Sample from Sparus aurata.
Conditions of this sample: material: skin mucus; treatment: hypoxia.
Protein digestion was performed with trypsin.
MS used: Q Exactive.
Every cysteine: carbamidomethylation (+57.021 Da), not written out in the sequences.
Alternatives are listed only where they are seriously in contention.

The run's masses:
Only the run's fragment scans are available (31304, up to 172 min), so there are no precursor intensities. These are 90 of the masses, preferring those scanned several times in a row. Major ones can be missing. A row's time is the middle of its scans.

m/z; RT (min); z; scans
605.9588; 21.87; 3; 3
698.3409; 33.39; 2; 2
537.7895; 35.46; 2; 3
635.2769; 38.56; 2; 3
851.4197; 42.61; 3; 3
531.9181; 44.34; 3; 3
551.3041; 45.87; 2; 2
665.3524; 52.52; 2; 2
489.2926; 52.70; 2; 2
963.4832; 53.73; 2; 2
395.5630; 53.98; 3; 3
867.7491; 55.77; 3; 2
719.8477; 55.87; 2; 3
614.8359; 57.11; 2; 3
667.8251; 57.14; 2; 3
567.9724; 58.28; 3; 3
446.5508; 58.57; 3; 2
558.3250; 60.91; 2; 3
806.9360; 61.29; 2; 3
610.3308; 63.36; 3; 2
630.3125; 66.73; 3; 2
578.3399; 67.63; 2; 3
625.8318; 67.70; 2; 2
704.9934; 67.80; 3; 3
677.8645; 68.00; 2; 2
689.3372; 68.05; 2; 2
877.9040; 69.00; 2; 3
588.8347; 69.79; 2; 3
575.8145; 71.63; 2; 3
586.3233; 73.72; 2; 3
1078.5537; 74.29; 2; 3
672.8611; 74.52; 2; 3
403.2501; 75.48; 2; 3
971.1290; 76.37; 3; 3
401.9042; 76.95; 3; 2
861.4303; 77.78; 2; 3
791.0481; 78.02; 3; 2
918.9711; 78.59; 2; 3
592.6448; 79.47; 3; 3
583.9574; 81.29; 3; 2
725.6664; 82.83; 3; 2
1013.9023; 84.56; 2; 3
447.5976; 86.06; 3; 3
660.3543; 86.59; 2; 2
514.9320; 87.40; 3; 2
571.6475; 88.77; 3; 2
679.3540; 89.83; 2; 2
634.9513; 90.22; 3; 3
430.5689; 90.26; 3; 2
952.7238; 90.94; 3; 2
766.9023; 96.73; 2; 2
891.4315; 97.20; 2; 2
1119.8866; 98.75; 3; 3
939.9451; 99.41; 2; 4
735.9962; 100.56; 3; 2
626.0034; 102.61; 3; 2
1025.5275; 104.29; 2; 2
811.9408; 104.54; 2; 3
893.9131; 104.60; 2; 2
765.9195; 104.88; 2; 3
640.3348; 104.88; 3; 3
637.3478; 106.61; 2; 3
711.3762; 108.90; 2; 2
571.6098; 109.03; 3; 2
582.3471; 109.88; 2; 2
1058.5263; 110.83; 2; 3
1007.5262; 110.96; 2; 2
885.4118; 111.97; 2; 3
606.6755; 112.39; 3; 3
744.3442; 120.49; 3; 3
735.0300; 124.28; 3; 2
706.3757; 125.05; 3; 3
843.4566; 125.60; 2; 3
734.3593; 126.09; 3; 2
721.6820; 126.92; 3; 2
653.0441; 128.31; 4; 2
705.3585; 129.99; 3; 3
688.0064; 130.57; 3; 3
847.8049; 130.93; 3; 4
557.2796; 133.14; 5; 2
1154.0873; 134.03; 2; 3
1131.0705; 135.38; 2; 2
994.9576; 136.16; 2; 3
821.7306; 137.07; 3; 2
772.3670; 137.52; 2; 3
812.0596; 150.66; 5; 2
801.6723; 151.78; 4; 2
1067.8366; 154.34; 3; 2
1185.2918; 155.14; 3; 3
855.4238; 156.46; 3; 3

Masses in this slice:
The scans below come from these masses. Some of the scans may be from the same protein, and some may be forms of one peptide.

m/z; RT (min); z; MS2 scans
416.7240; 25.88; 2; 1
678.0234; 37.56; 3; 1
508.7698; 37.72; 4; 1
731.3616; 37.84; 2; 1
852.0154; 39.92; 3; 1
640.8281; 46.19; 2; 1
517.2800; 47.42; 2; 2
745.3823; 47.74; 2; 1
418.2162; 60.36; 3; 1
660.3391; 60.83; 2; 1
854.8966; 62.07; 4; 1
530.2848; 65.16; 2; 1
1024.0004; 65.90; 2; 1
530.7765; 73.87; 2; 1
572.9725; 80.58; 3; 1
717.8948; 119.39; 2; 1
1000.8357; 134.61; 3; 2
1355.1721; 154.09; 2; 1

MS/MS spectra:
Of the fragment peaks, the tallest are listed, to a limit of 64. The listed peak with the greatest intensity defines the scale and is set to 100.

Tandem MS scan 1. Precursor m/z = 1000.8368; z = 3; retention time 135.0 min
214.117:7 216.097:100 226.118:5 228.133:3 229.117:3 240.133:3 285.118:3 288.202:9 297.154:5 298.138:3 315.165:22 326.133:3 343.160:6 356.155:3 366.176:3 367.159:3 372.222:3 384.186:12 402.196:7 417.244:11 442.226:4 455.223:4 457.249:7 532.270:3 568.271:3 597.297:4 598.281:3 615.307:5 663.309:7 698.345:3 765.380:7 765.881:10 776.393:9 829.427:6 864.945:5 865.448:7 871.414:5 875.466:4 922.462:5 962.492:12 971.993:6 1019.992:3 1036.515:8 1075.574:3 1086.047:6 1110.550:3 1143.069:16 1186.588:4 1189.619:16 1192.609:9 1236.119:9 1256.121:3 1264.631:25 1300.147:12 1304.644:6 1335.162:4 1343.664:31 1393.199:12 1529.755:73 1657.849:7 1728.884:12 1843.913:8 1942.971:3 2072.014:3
Annotated peaks:
  288.202 y2
  417.244 y3
  532.270 y4
  663.309 y5
  776.393 y6
  875.466 y7
  962.492 y8
  1075.574 y9
  1189.619 y10
  1304.644 y11
  1529.755 y13
  765.380 y13++
  1657.849 y14
  829.427 y14++
  1728.884 y15
  864.945 y15++
  1843.913 y16
  922.462 y16++
  1942.971 y17
  971.993 y17++
  2072.014 y18
  1036.515 y18++
  1086.047 y19++
  1143.069 y20++
  1192.609 y21++
  1236.119 y22++
  1264.631 y23++
  1300.147 y24++
  1343.664 y25++
  1393.199 y26++
  216.097 b2
  315.165 b3
  402.196 b4
  1019.992 b20++
  1256.121 y23-NH3++
  1335.162 y25-NH3++
  297.154 b3-H2O
  298.138 b3-NH3
  384.186 b4-H2O
  455.223 b5-H2O
  698.345 b8-H2O
  214.117 int(VN)
  226.118 int(PQ)
  228.133 int(QV)
  229.117 int(VE)
  343.160 int(NVE)
  442.226 int(VNVE)
  568.271 int(PQDNL)
  765.881 y13++ 13C
  865.448 y15++ 13C
Sequence: SQVSAGSVNVEVDAKPQDNLSVIMDEIR (prob. 0.99)

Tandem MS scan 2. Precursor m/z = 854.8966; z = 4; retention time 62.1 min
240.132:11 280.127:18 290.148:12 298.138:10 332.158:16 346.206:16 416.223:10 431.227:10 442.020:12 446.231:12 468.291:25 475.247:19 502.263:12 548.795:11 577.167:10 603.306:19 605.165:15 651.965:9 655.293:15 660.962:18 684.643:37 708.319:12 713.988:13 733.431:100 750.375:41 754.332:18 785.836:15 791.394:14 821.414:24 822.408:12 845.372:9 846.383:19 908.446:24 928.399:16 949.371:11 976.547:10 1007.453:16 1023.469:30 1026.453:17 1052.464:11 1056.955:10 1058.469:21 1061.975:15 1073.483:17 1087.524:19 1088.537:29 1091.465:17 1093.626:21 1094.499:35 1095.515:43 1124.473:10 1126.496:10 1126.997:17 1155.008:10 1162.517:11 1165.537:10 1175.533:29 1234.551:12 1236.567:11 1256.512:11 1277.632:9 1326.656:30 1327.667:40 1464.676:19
Annotated peaks:
  346.206 y3
  475.247 y4
  603.306 y5
  750.375 y6
  821.414 y7
  908.446 y8
  1023.469 y9
  1094.499 y10
  1165.537 y11
  1236.567 y12
  660.962 y19+++
  1007.453 y29+++
  298.138 b3
  1052.464 b11
  1126.496 b22++
  845.372 y17-NH3++
  280.127 b3-H2O
  1162.517 b12-H2O
  1126.997 b22++ 13C
Sequence: (+42.01)-ASPVSDTGASHQQQHHPASSQAAADSAFQEAQK (prob. 0.90)

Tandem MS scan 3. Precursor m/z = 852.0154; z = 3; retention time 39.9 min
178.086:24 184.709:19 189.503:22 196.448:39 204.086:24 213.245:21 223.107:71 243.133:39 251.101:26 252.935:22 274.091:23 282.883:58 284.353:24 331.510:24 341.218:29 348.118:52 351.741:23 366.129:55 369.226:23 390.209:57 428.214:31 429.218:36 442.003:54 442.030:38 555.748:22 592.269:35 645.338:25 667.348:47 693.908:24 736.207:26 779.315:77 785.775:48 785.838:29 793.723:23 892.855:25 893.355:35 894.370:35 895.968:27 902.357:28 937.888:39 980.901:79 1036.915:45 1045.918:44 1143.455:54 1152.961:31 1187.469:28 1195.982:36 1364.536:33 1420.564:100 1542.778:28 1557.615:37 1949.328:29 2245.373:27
Annotated peaks:
  390.209 y4
  592.269 y6
  893.355 y9
  1143.455 y11
  1420.564 y14
  1557.615 y15
  779.315 y15++
  980.901 y20++
  1195.982 y24++
  251.101 b2
  366.129 b3
  892.855 y18-H2O++
  1036.915 y21-NH3++
  1187.469 y24-NH3++
  348.118 b3-H2O
  223.107 a2
Sequence: YSDVESASSAHGGYSYGEDSDSGAR (prob. 0.90)

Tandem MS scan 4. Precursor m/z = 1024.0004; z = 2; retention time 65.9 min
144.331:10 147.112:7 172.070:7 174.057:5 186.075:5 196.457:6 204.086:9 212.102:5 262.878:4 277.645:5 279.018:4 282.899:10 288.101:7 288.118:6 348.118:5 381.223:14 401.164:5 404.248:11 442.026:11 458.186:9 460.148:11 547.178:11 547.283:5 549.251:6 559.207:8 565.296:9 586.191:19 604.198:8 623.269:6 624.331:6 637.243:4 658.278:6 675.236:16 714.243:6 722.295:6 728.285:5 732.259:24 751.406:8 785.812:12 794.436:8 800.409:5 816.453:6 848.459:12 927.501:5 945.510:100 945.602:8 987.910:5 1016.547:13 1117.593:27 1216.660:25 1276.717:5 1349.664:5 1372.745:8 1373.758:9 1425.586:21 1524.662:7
Annotated peaks:
  147.112 y1
  381.223 y3
  751.406 y7
  848.459 y8
  945.510 y9
  1016.547 y10
  1117.593 y11
  1216.660 y12
  1372.745 y14
  174.057 b1
  288.101 b2
  460.148 b4
  547.178 b5
  604.198 b6
  675.236 b7
  732.259 b8
  927.501 y9-H2O
  586.191 b6-H2O
  714.243 b8-H2O
  172.070 int(NG)
  565.296 int(PPPTTA)
  1373.758 y14 13C
Sequence: (+42.01)-MNGDSGAGVVTAPPPTTAPHK (prob. 0.99)

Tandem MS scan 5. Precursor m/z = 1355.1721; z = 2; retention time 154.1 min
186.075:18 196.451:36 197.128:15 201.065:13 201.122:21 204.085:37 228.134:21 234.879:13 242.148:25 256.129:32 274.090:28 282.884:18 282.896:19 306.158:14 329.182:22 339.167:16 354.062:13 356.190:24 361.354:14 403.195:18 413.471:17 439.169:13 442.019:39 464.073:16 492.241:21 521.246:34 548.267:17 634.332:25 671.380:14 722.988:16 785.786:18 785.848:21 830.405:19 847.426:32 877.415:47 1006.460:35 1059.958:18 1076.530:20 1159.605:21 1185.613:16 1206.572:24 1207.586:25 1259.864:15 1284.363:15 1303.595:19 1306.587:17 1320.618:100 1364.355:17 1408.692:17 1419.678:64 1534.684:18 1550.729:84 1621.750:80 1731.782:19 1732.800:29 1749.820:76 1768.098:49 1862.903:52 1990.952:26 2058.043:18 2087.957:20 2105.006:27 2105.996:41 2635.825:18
Annotated peaks:
  306.158 y2
  521.246 y4
  634.332 y5
  877.415 y7
  1006.460 y8
  1206.572 y10
  1320.618 y11
  1419.678 y12
  1550.729 y13
  1621.750 y14
  1749.820 y15
  1862.903 y16
  1990.952 y17
  2105.006 y18
  492.241 b4
  847.426 b7
  1159.605 b10
  1303.595 y11-NH3
  1731.782 y15-H2O
  1732.800 y15-NH3
  2087.957 y18-NH3
  830.405 b7-NH3
  201.122 int(SL)
  228.134 int(LN)
  242.148 int(LQ)
  329.182 int(SLQ)
  356.190 int(QLN)
  1207.586 y10 13C
  2105.996 y18 13C
Sequence: YSLQLNQLQAMVNSLENELSQMR (prob. 0.99)

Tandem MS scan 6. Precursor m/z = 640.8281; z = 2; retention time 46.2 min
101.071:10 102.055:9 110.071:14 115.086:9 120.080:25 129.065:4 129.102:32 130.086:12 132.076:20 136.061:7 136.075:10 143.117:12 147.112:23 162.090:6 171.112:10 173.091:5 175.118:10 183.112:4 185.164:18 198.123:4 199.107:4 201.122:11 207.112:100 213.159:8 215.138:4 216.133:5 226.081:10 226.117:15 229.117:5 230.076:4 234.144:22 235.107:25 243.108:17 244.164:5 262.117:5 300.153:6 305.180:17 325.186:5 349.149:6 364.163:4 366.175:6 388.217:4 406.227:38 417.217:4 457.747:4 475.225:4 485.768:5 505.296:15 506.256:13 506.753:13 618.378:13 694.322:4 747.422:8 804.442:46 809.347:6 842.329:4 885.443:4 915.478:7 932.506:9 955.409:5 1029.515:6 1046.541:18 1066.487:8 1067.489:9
Annotated peaks:
  147.112 y1
  234.144 y2
  305.180 y3
  406.227 y4
  505.296 y5
  618.378 y6
  747.422 y7
  804.442 y8
  932.506 y9
  1046.541 y10
  235.107 b2
  349.149 b3
  129.102 y1-H2O
  130.086 y1-NH3
  216.133 y2-H2O
  388.217 y4-H2O
  915.478 y9-NH3
  457.747 y9-H2O++
  207.112 a2
  173.091 int(TA)
  183.112 int(VT-H2O)
  185.164 int(LV-CO)
  201.122 int(VT)
  213.159 int(LV)
  243.108 int(NQ)
  262.117 int(FN)
  300.153 int(GEL)
  101.071 immonium Q
  102.055 immonium E
  120.080 immonium F
Sequence: SFNQGELVTASK (prob. 0.99)

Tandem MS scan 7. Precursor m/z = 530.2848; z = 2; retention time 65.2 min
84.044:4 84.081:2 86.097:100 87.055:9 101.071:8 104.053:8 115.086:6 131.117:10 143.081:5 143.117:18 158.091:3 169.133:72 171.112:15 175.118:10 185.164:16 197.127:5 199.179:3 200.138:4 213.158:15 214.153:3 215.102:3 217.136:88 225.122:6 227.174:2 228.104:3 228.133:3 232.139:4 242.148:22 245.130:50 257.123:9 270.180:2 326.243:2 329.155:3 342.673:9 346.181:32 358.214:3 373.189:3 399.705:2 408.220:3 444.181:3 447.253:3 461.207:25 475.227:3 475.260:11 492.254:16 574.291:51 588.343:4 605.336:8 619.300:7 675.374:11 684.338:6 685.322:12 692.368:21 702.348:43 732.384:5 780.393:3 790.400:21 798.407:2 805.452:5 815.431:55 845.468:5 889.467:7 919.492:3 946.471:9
Annotated peaks:
  175.118 y1
  232.139 y2
  346.181 y3
  461.207 y4
  574.291 y5
  702.348 y6
  815.431 y7
  408.220 y7++
  946.471 y8
  245.130 b2
  358.214 b3
  158.091 y1-NH3
  329.155 y3-NH3
  444.181 y4-NH3
  684.338 y6-H2O
  685.322 y6-NH3
  342.673 y6-H2O++
  798.407 y7-NH3
  399.705 y7-NH3++
  217.136 a2
  214.153 int(LQ-CO)
  242.148 int(LQ)
  373.189 int(MLQ)
  84.044 immonium Q-NH3
  86.097 immonium L/I
  87.055 immonium N
  101.071 immonium Q
  104.053 immonium M
Sequence: LMLQIDNGR (prob. 0.99)
Likely interfering peptide: GLVDSITAQR [z=2] - b2 171.112, b3 270.180, y4 475.260, y5 588.343, y6 675.374, y7 790.400, y8 889.467

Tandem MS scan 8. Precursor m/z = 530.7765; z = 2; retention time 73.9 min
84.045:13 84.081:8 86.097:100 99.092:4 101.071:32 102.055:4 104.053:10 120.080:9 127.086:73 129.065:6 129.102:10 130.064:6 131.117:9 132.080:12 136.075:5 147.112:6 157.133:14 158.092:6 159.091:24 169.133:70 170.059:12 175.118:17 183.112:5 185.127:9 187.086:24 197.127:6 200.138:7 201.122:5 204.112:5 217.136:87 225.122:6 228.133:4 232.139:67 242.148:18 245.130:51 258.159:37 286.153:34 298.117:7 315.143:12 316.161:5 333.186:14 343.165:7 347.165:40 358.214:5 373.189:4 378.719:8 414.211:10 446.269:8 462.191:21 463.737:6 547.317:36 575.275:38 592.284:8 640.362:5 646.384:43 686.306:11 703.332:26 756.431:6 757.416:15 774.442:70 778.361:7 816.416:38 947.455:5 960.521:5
Relative to scan 7, this peptide measures about 0.98 Da heavier. Shared peaks include scan 7's b2, b3, y1 and y2. Moved by the same mass: scan 7's y3 to 347.165, y4 to 462.191, y5 to 575.275, y6 to 703.332, y7 to 816.416.
Annotated peaks:
  175.118 y1
  232.139 y2
  347.165 y3
  462.191 y4
  575.275 y5
  703.332 y6
  816.416 y7
  947.455 y8
  245.130 b2
  358.214 b3
  158.092 y1-NH3
  686.306 y6-NH3
  343.165 y6-H2O++
  217.136 a2
  242.148 int(LQ)
  373.189 int(MLQ)
  84.045 immonium Q-NH3
  86.097 immonium L/I
  101.071 immonium Q
  104.053 immonium M
Sequence: LMLQIDN(+0.98)GR (prob. 0.99)

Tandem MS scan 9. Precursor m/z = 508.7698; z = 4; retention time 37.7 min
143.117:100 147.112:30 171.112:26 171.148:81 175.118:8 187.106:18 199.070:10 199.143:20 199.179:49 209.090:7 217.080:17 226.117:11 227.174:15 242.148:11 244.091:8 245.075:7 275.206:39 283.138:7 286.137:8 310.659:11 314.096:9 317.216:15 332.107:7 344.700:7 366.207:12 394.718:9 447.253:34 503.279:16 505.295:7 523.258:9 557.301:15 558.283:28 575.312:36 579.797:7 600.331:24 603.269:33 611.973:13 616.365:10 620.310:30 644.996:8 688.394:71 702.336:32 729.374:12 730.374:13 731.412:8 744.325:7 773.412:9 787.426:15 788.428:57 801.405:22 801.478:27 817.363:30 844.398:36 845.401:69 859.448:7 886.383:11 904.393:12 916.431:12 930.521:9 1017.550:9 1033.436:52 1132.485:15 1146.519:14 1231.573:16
Annotated peaks:
  147.112 y1
  275.206 y2
  447.253 y4
  575.312 y5
  688.394 y6
  344.700 y6++
  801.478 y7
  930.521 y8
  1017.550 y9
  611.973 y16+++
  644.996 y17+++
  199.143 b2
  801.405 b7
  1231.573 b11
  729.374 b13++
  187.106 y3-NH3++
  557.301 y5-H2O
  558.283 y5-NH3
  171.148 a2
  773.412 a7
  314.096 int(DSE-H2O)
  332.107 int(DSE)
Sequence: VVSRTEEVDSEIIQGDKK (prob. 0.98)

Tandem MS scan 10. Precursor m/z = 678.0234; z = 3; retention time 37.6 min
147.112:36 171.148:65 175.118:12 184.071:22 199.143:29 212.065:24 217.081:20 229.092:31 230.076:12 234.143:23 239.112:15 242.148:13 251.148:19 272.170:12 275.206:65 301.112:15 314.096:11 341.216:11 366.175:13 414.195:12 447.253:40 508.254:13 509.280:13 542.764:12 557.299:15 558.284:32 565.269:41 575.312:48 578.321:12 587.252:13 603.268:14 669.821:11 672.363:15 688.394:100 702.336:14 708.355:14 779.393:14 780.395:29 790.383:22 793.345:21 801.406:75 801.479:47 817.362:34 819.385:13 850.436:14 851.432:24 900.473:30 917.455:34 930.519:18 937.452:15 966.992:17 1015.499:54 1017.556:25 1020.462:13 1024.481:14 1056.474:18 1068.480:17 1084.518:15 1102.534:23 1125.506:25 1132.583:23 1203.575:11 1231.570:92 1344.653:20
The same neutral mass as scan 9, at another charge and at about the same time. Shared peaks include that scan's y1, y2, y4, y5, y6, y7, y8 and y9.
Annotated peaks:
  147.112 y1
  275.206 y2
  447.253 y4
  575.312 y5
  688.394 y6
  801.479 y7
  930.519 y8
  1017.556 y9
  509.280 y9++
  1132.583 y10
  917.455 y16++
  966.992 y17++
  199.143 b2
  672.363 b6
  801.406 b7
  900.473 b8
  1015.499 b9
  508.254 b9++
  1102.534 b10
  1231.570 b11
  1344.653 b12
  557.299 y5-H2O
  558.284 y5-NH3
  1084.518 b10-H2O
  542.764 b10-H2O++
  171.148 a2
  1203.575 a11
  217.081 int(SE)
  242.148 int(IQ)
  301.112 int(QGD)
  414.195 int(IQGD)
Sequence: VVSRTEEVDSEIIQGDKK (prob. 0.99)

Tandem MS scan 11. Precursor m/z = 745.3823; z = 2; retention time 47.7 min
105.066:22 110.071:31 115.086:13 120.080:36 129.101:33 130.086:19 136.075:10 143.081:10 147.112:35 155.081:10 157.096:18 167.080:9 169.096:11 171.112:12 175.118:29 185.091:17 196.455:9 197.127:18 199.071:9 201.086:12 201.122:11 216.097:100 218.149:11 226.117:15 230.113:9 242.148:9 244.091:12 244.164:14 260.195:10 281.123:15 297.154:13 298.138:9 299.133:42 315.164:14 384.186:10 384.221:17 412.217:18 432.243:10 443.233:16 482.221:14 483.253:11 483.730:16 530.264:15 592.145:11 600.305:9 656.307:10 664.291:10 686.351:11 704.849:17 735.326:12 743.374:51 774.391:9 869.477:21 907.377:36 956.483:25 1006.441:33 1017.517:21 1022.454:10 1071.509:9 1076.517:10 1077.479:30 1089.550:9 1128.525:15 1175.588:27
Compared with scan 1, this peptide measures about 1510.74 Da lighter. Recurring here: that scan's b2 and b3. Moved by the same mass: that scan's y14 to 147.112 (y1 here), y15 to 218.149 (y2 here), y17 to 432.243 (y4 here).
Annotated peaks:
  147.112 y1
  218.149 y2
  432.243 y4
  774.391 y7
  1017.517 y10
  1175.588 y12
  216.097 b2
  315.164 b3
  129.101 y1-H2O
  130.086 y1-NH3
  201.122 y2-NH3
  199.071 b2-NH3
  297.154 b3-H2O
  298.138 b3-NH3
  384.186 b4-H2O
Sequence: SQVSAGSVNVEVDAK (prob. 0.99)

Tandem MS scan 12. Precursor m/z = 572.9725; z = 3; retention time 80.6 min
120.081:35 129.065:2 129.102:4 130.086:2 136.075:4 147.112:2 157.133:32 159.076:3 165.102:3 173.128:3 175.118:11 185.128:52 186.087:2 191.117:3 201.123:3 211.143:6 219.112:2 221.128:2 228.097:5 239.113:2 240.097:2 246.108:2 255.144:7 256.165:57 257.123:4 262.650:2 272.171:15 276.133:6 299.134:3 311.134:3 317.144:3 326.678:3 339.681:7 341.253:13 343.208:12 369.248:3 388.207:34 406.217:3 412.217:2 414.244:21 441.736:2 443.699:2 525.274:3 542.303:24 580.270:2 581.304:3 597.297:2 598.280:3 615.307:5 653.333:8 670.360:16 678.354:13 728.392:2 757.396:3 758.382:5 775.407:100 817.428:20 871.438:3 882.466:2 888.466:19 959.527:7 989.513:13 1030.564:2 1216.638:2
Annotated peaks:
  175.118 y1
  272.171 y2
  343.208 y3
  414.244 y4
  542.303 y5
  670.360 y6
  817.428 y7
  888.466 y8
  989.513 y9
  1216.638 y11
  185.128 b2
  615.307 b7
  728.392 b8
  255.144 y2-NH3
  525.274 y5-NH3
  653.333 y6-NH3
  871.438 y8-NH3
  758.382 y15-NH3++
  412.217 b5-H2O
  597.297 b7-H2O
  598.280 b7-NH3
  882.466 b10-H2O
  157.133 a2
  159.076 int(AS)
  186.087 int(AN)
  191.117 int(AF-CO)
  219.112 int(AF)
  228.097 int(ASS-H2O)
  246.108 int(ASS)
  257.123 int(QQ)
  276.133 int(FQ)
  317.144 int(ASSA)
  120.081 immonium F
Sequence: LASSAANLTAFQQAAPR (prob. 0.99)
Likely interfering peptide: LAAIPPAFSTR [z=2] - b3 256.165, b4 369.248, y5 581.304, y6 678.354, y7 775.407, y9 959.527, y10 1030.564

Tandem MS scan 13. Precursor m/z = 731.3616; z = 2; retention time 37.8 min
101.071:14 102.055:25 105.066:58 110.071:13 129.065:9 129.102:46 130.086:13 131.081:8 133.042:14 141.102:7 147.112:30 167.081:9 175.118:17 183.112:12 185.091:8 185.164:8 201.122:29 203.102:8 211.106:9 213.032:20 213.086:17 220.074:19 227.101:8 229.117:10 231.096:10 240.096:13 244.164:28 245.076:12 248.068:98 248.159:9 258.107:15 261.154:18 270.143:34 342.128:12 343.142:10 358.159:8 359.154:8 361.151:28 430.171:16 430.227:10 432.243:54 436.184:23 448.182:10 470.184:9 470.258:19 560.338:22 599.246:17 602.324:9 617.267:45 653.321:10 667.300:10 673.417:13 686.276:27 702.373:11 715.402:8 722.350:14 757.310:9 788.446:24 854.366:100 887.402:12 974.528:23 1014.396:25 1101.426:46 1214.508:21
Annotated peaks:
  147.112 y1
  248.159 y2
  432.243 y4
  560.338 y5
  673.417 y6
  788.446 y7
  974.528 y8
  231.096 b2
  129.102 y1-H2O
  130.086 y1-NH3
  213.086 b2-H2O
  342.128 b3-H2O
  470.184 b4-H2O
  102.055 a1
  203.102 a2
  722.350 parent-H2O++
  359.154 int(TEQ)
  430.171 int(QWD)
  101.071 immonium Q
Sequence: ETEQWDIKPSTK (prob. 0.99)
Likely interfering peptide: SCLSCPASYCEK [z=2] - b2 248.068, b3 361.151, y3 436.184, b4 448.182, y4 599.246, y5 686.276, y6 757.310, y7 854.366, y8 1014.396, y9 1101.426, y10 1214.508

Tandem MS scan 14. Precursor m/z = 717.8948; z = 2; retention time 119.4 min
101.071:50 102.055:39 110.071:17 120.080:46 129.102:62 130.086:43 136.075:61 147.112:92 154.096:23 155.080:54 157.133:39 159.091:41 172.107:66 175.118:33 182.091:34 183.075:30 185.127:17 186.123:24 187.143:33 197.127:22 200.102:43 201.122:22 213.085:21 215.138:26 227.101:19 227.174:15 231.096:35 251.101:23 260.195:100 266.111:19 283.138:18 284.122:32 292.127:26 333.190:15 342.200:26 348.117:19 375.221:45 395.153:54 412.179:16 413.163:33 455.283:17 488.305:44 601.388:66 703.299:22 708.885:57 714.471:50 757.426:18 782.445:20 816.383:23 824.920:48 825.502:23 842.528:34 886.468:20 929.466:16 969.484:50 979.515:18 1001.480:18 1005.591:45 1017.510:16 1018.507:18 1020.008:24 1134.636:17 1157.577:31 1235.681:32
Annotated peaks:
  147.112 y1
  260.195 y2
  375.221 y3
  488.305 y4
  601.388 y5
  714.471 y6
  842.528 y7
  1005.591 y8
  1134.636 y9
  1235.681 y10
  200.102 b2
  129.102 y1-H2O
  130.086 y1-NH3
  825.502 y7-NH3
  182.091 b2-H2O
  183.075 b2-NH3
  283.138 b3-H2O
  284.122 b3-NH3
  412.179 b4-H2O
  413.163 b4-NH3
  703.299 b6-H2O
  816.383 b7-H2O
  929.466 b8-H2O
  1157.577 b10-H2O
  101.071 a1
  172.107 a2
  708.885 parent-H2O++
  213.085 int(TE-H2O)
  227.174 int(IL)
  231.096 int(TE)
  292.127 int(YQ)
  342.200 int(LLD)
  455.283 int(ILLD)
  102.055 immonium E
  136.075 immonium Y
Sequence: QATEYQILLDIK (prob. 0.99)

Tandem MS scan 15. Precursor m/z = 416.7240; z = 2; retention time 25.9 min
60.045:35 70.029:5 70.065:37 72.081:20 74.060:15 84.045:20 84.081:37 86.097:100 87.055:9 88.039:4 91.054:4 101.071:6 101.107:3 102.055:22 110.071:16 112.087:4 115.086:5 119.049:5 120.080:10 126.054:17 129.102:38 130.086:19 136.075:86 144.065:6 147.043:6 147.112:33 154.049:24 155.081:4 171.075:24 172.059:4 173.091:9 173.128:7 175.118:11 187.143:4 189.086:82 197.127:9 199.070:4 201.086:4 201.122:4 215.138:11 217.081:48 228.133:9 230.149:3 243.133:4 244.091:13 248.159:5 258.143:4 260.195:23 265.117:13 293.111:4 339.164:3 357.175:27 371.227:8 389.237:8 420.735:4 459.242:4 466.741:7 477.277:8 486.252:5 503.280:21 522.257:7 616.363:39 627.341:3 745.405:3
Annotated peaks:
  147.112 y1
  260.195 y2
  389.237 y3
  503.280 y4
  616.363 y5
  745.405 y6
  217.081 b2
  129.102 y1-H2O
  130.086 y1-NH3
  371.227 y3-H2O
  486.252 y4-NH3
  199.070 b2-H2O
  60.045 a1
  189.086 a2
  215.138 int(EI-CO)
  228.133 int(IN)
  243.133 int(EI)
  244.091 int(NE)
  339.164 int(EIN-H2O)
  357.175 int(EIN)
  84.045 immonium E-H2O
  84.081 immonium K-NH3
  86.097 immonium L/I
  87.055 immonium N
  101.107 immonium K
  102.055 immonium E
Sequence: SEINELK (prob. 0.99)

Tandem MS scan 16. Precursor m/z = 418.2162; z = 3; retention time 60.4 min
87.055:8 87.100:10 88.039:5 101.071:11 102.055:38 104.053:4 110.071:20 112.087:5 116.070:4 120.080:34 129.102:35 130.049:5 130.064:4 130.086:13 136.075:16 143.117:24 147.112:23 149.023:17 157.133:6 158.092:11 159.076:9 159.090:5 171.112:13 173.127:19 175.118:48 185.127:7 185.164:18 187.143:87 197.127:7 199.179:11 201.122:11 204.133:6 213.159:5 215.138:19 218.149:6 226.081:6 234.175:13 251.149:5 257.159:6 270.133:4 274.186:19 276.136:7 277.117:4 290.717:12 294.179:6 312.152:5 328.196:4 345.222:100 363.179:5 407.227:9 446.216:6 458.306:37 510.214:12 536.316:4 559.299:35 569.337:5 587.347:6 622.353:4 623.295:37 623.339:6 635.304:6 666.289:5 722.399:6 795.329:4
Annotated peaks:
  175.118 y1
  274.186 y2
  345.222 y3
  458.306 y4
  587.347 y5
  294.179 y5++
  276.136 b2
  666.289 b5
  795.329 b6
  158.092 y1-NH3
  257.159 y2-NH3
  328.196 y3-NH3
  569.337 y5-H2O
  87.055 immonium N
  102.055 immonium E
  104.053 immonium M
  112.087 immonium R-NH3
  120.080 immonium F
Sequence: M(+15.99)KFENELAVR (prob. 0.99)

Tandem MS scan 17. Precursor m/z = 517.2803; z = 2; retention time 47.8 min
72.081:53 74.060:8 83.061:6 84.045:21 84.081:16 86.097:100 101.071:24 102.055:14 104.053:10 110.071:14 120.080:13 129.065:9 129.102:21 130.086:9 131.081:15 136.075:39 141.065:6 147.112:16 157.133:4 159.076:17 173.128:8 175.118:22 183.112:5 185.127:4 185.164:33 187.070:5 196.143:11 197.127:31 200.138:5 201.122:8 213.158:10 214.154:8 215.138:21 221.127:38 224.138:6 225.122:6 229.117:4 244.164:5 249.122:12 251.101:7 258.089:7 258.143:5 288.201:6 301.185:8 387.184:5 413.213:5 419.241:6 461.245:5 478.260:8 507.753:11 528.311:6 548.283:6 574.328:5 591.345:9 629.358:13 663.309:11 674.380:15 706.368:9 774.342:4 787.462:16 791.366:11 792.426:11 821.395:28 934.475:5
Annotated peaks:
  175.118 y1
  478.260 y4
  591.345 y5
  706.368 y6
  821.395 y7
  934.475 y8
  213.158 b2
  185.164 a2
  72.081 immonium V
  74.060 immonium T
  86.097 immonium L/I
Sequence: VLDDLTTTR (prob. 0.99)

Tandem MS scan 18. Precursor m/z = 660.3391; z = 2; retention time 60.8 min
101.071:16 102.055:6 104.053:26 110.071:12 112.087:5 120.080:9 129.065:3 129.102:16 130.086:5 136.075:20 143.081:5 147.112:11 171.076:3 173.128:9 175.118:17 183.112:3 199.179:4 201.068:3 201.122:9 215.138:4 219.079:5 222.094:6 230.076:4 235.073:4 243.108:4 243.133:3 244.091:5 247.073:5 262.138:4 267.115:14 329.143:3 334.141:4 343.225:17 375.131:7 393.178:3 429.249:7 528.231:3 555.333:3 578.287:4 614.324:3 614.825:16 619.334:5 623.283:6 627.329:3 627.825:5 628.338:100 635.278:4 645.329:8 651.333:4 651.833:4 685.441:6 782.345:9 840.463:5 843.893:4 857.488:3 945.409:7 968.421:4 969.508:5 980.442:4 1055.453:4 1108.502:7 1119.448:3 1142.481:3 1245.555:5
Annotated peaks:
  175.118 y1
  685.441 y6
  343.225 y6++
  857.488 y8
  429.249 y8++
  235.073 b2
  334.141 b3
  555.333 y5-NH3
  840.463 y8-NH3
  969.508 y9-NH3
  171.076 b2-CH4SO
  628.338 parent-CH4SO++
  651.333 parent-H2O++
  102.055 immonium E
  104.053 immonium M
  112.087 immonium R-NH3
  651.833 parent-H2O++ 13C
Sequence: M(+15.99)SVEGDIAGLRR (prob. 0.90)

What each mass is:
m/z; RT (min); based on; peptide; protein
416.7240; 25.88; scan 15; SEINELK; Keratin 97 (A0A671TRP5) (or a close relative)
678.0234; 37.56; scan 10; VVSRTEEVDSEIIQGDKK; Keratin 97 (A0A671TRP5) (or a close relative)
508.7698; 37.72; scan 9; VVSRTEEVDSEIIQGDKK; Keratin 97 (A0A671TRP5) (or a close relative)
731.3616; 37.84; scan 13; ETEQWDIKPSTK; DNPEP
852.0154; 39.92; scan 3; YSDVESASSAHGGYSYGEDSDSGAR; ADD1
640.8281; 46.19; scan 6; SFNQGELVTASK; ADD1
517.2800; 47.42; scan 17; VLDDLTTTR; Keratin 97 (A0A671TRP5) (or a close relative)
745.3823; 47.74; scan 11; SQVSAGSVNVEVDAK; Keratin 97 (A0A671TRP5) (or a close relative)
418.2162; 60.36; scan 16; M(+15.99)KFENELAVR; Keratin 97 (A0A671TRP5) (or a close relative)
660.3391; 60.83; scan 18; M(+15.99)SVEGDIAGLRR; Keratin 97 (A0A671TRP5) (or a close relative)
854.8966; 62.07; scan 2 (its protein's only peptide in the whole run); (+42.01)-ASPVSDTGASHQQQHHPASSQAAADSAFQEAQK; LIMCH1 (rests on one peptide)
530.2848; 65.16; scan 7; LMLQIDNGR; Keratin 97 (A0A671TRP5) (or a close relative)
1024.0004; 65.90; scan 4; (+42.01)-MNGDSGAGVVTAPPPTTAPHK; ADD1
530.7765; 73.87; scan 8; LMLQIDN(+0.98)GR; Keratin 97 (A0A671TRP5) (or a close relative)
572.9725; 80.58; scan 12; LASSAANLTAFQQAAPR; DNPEP
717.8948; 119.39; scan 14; QATEYQILLDIK; Keratin 97 (A0A671TRP5) (or a close relative)
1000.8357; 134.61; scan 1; SQVSAGSVNVEVDAKPQDNLSVIMDEIR; Keratin 97 (A0A671TRP5) (or a close relative)
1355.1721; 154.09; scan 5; YSLQLNQLQAMVNSLENELSQMR; Keratin 97 (A0A671TRP5) (or a close relative)

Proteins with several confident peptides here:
- Scans 1, 5, 7, 8, 9, 10, 11, 14, 15, 16, 17 and 18: 10 peptides of Keratin 97 (LOC115578798, A0A671TRP5). These scans cover residues 138-146, 154-184, 214-241, 282-288, 319-341, 347-358 and 413-430 of its 430 residues.
- Scans 3, 4 and 6: 3 peptides of Alpha-adducin (ADD1, A0A671VZS0). These scans cover residues 1-21, 406-430 and 531-542 of its 790 residues.
- Scans 12 and 13: 2 peptides of Aspartyl aminopeptidase (DNPEP, A0A671YWT7). These scans cover residues 51-62 and 322-338 of its 474 residues.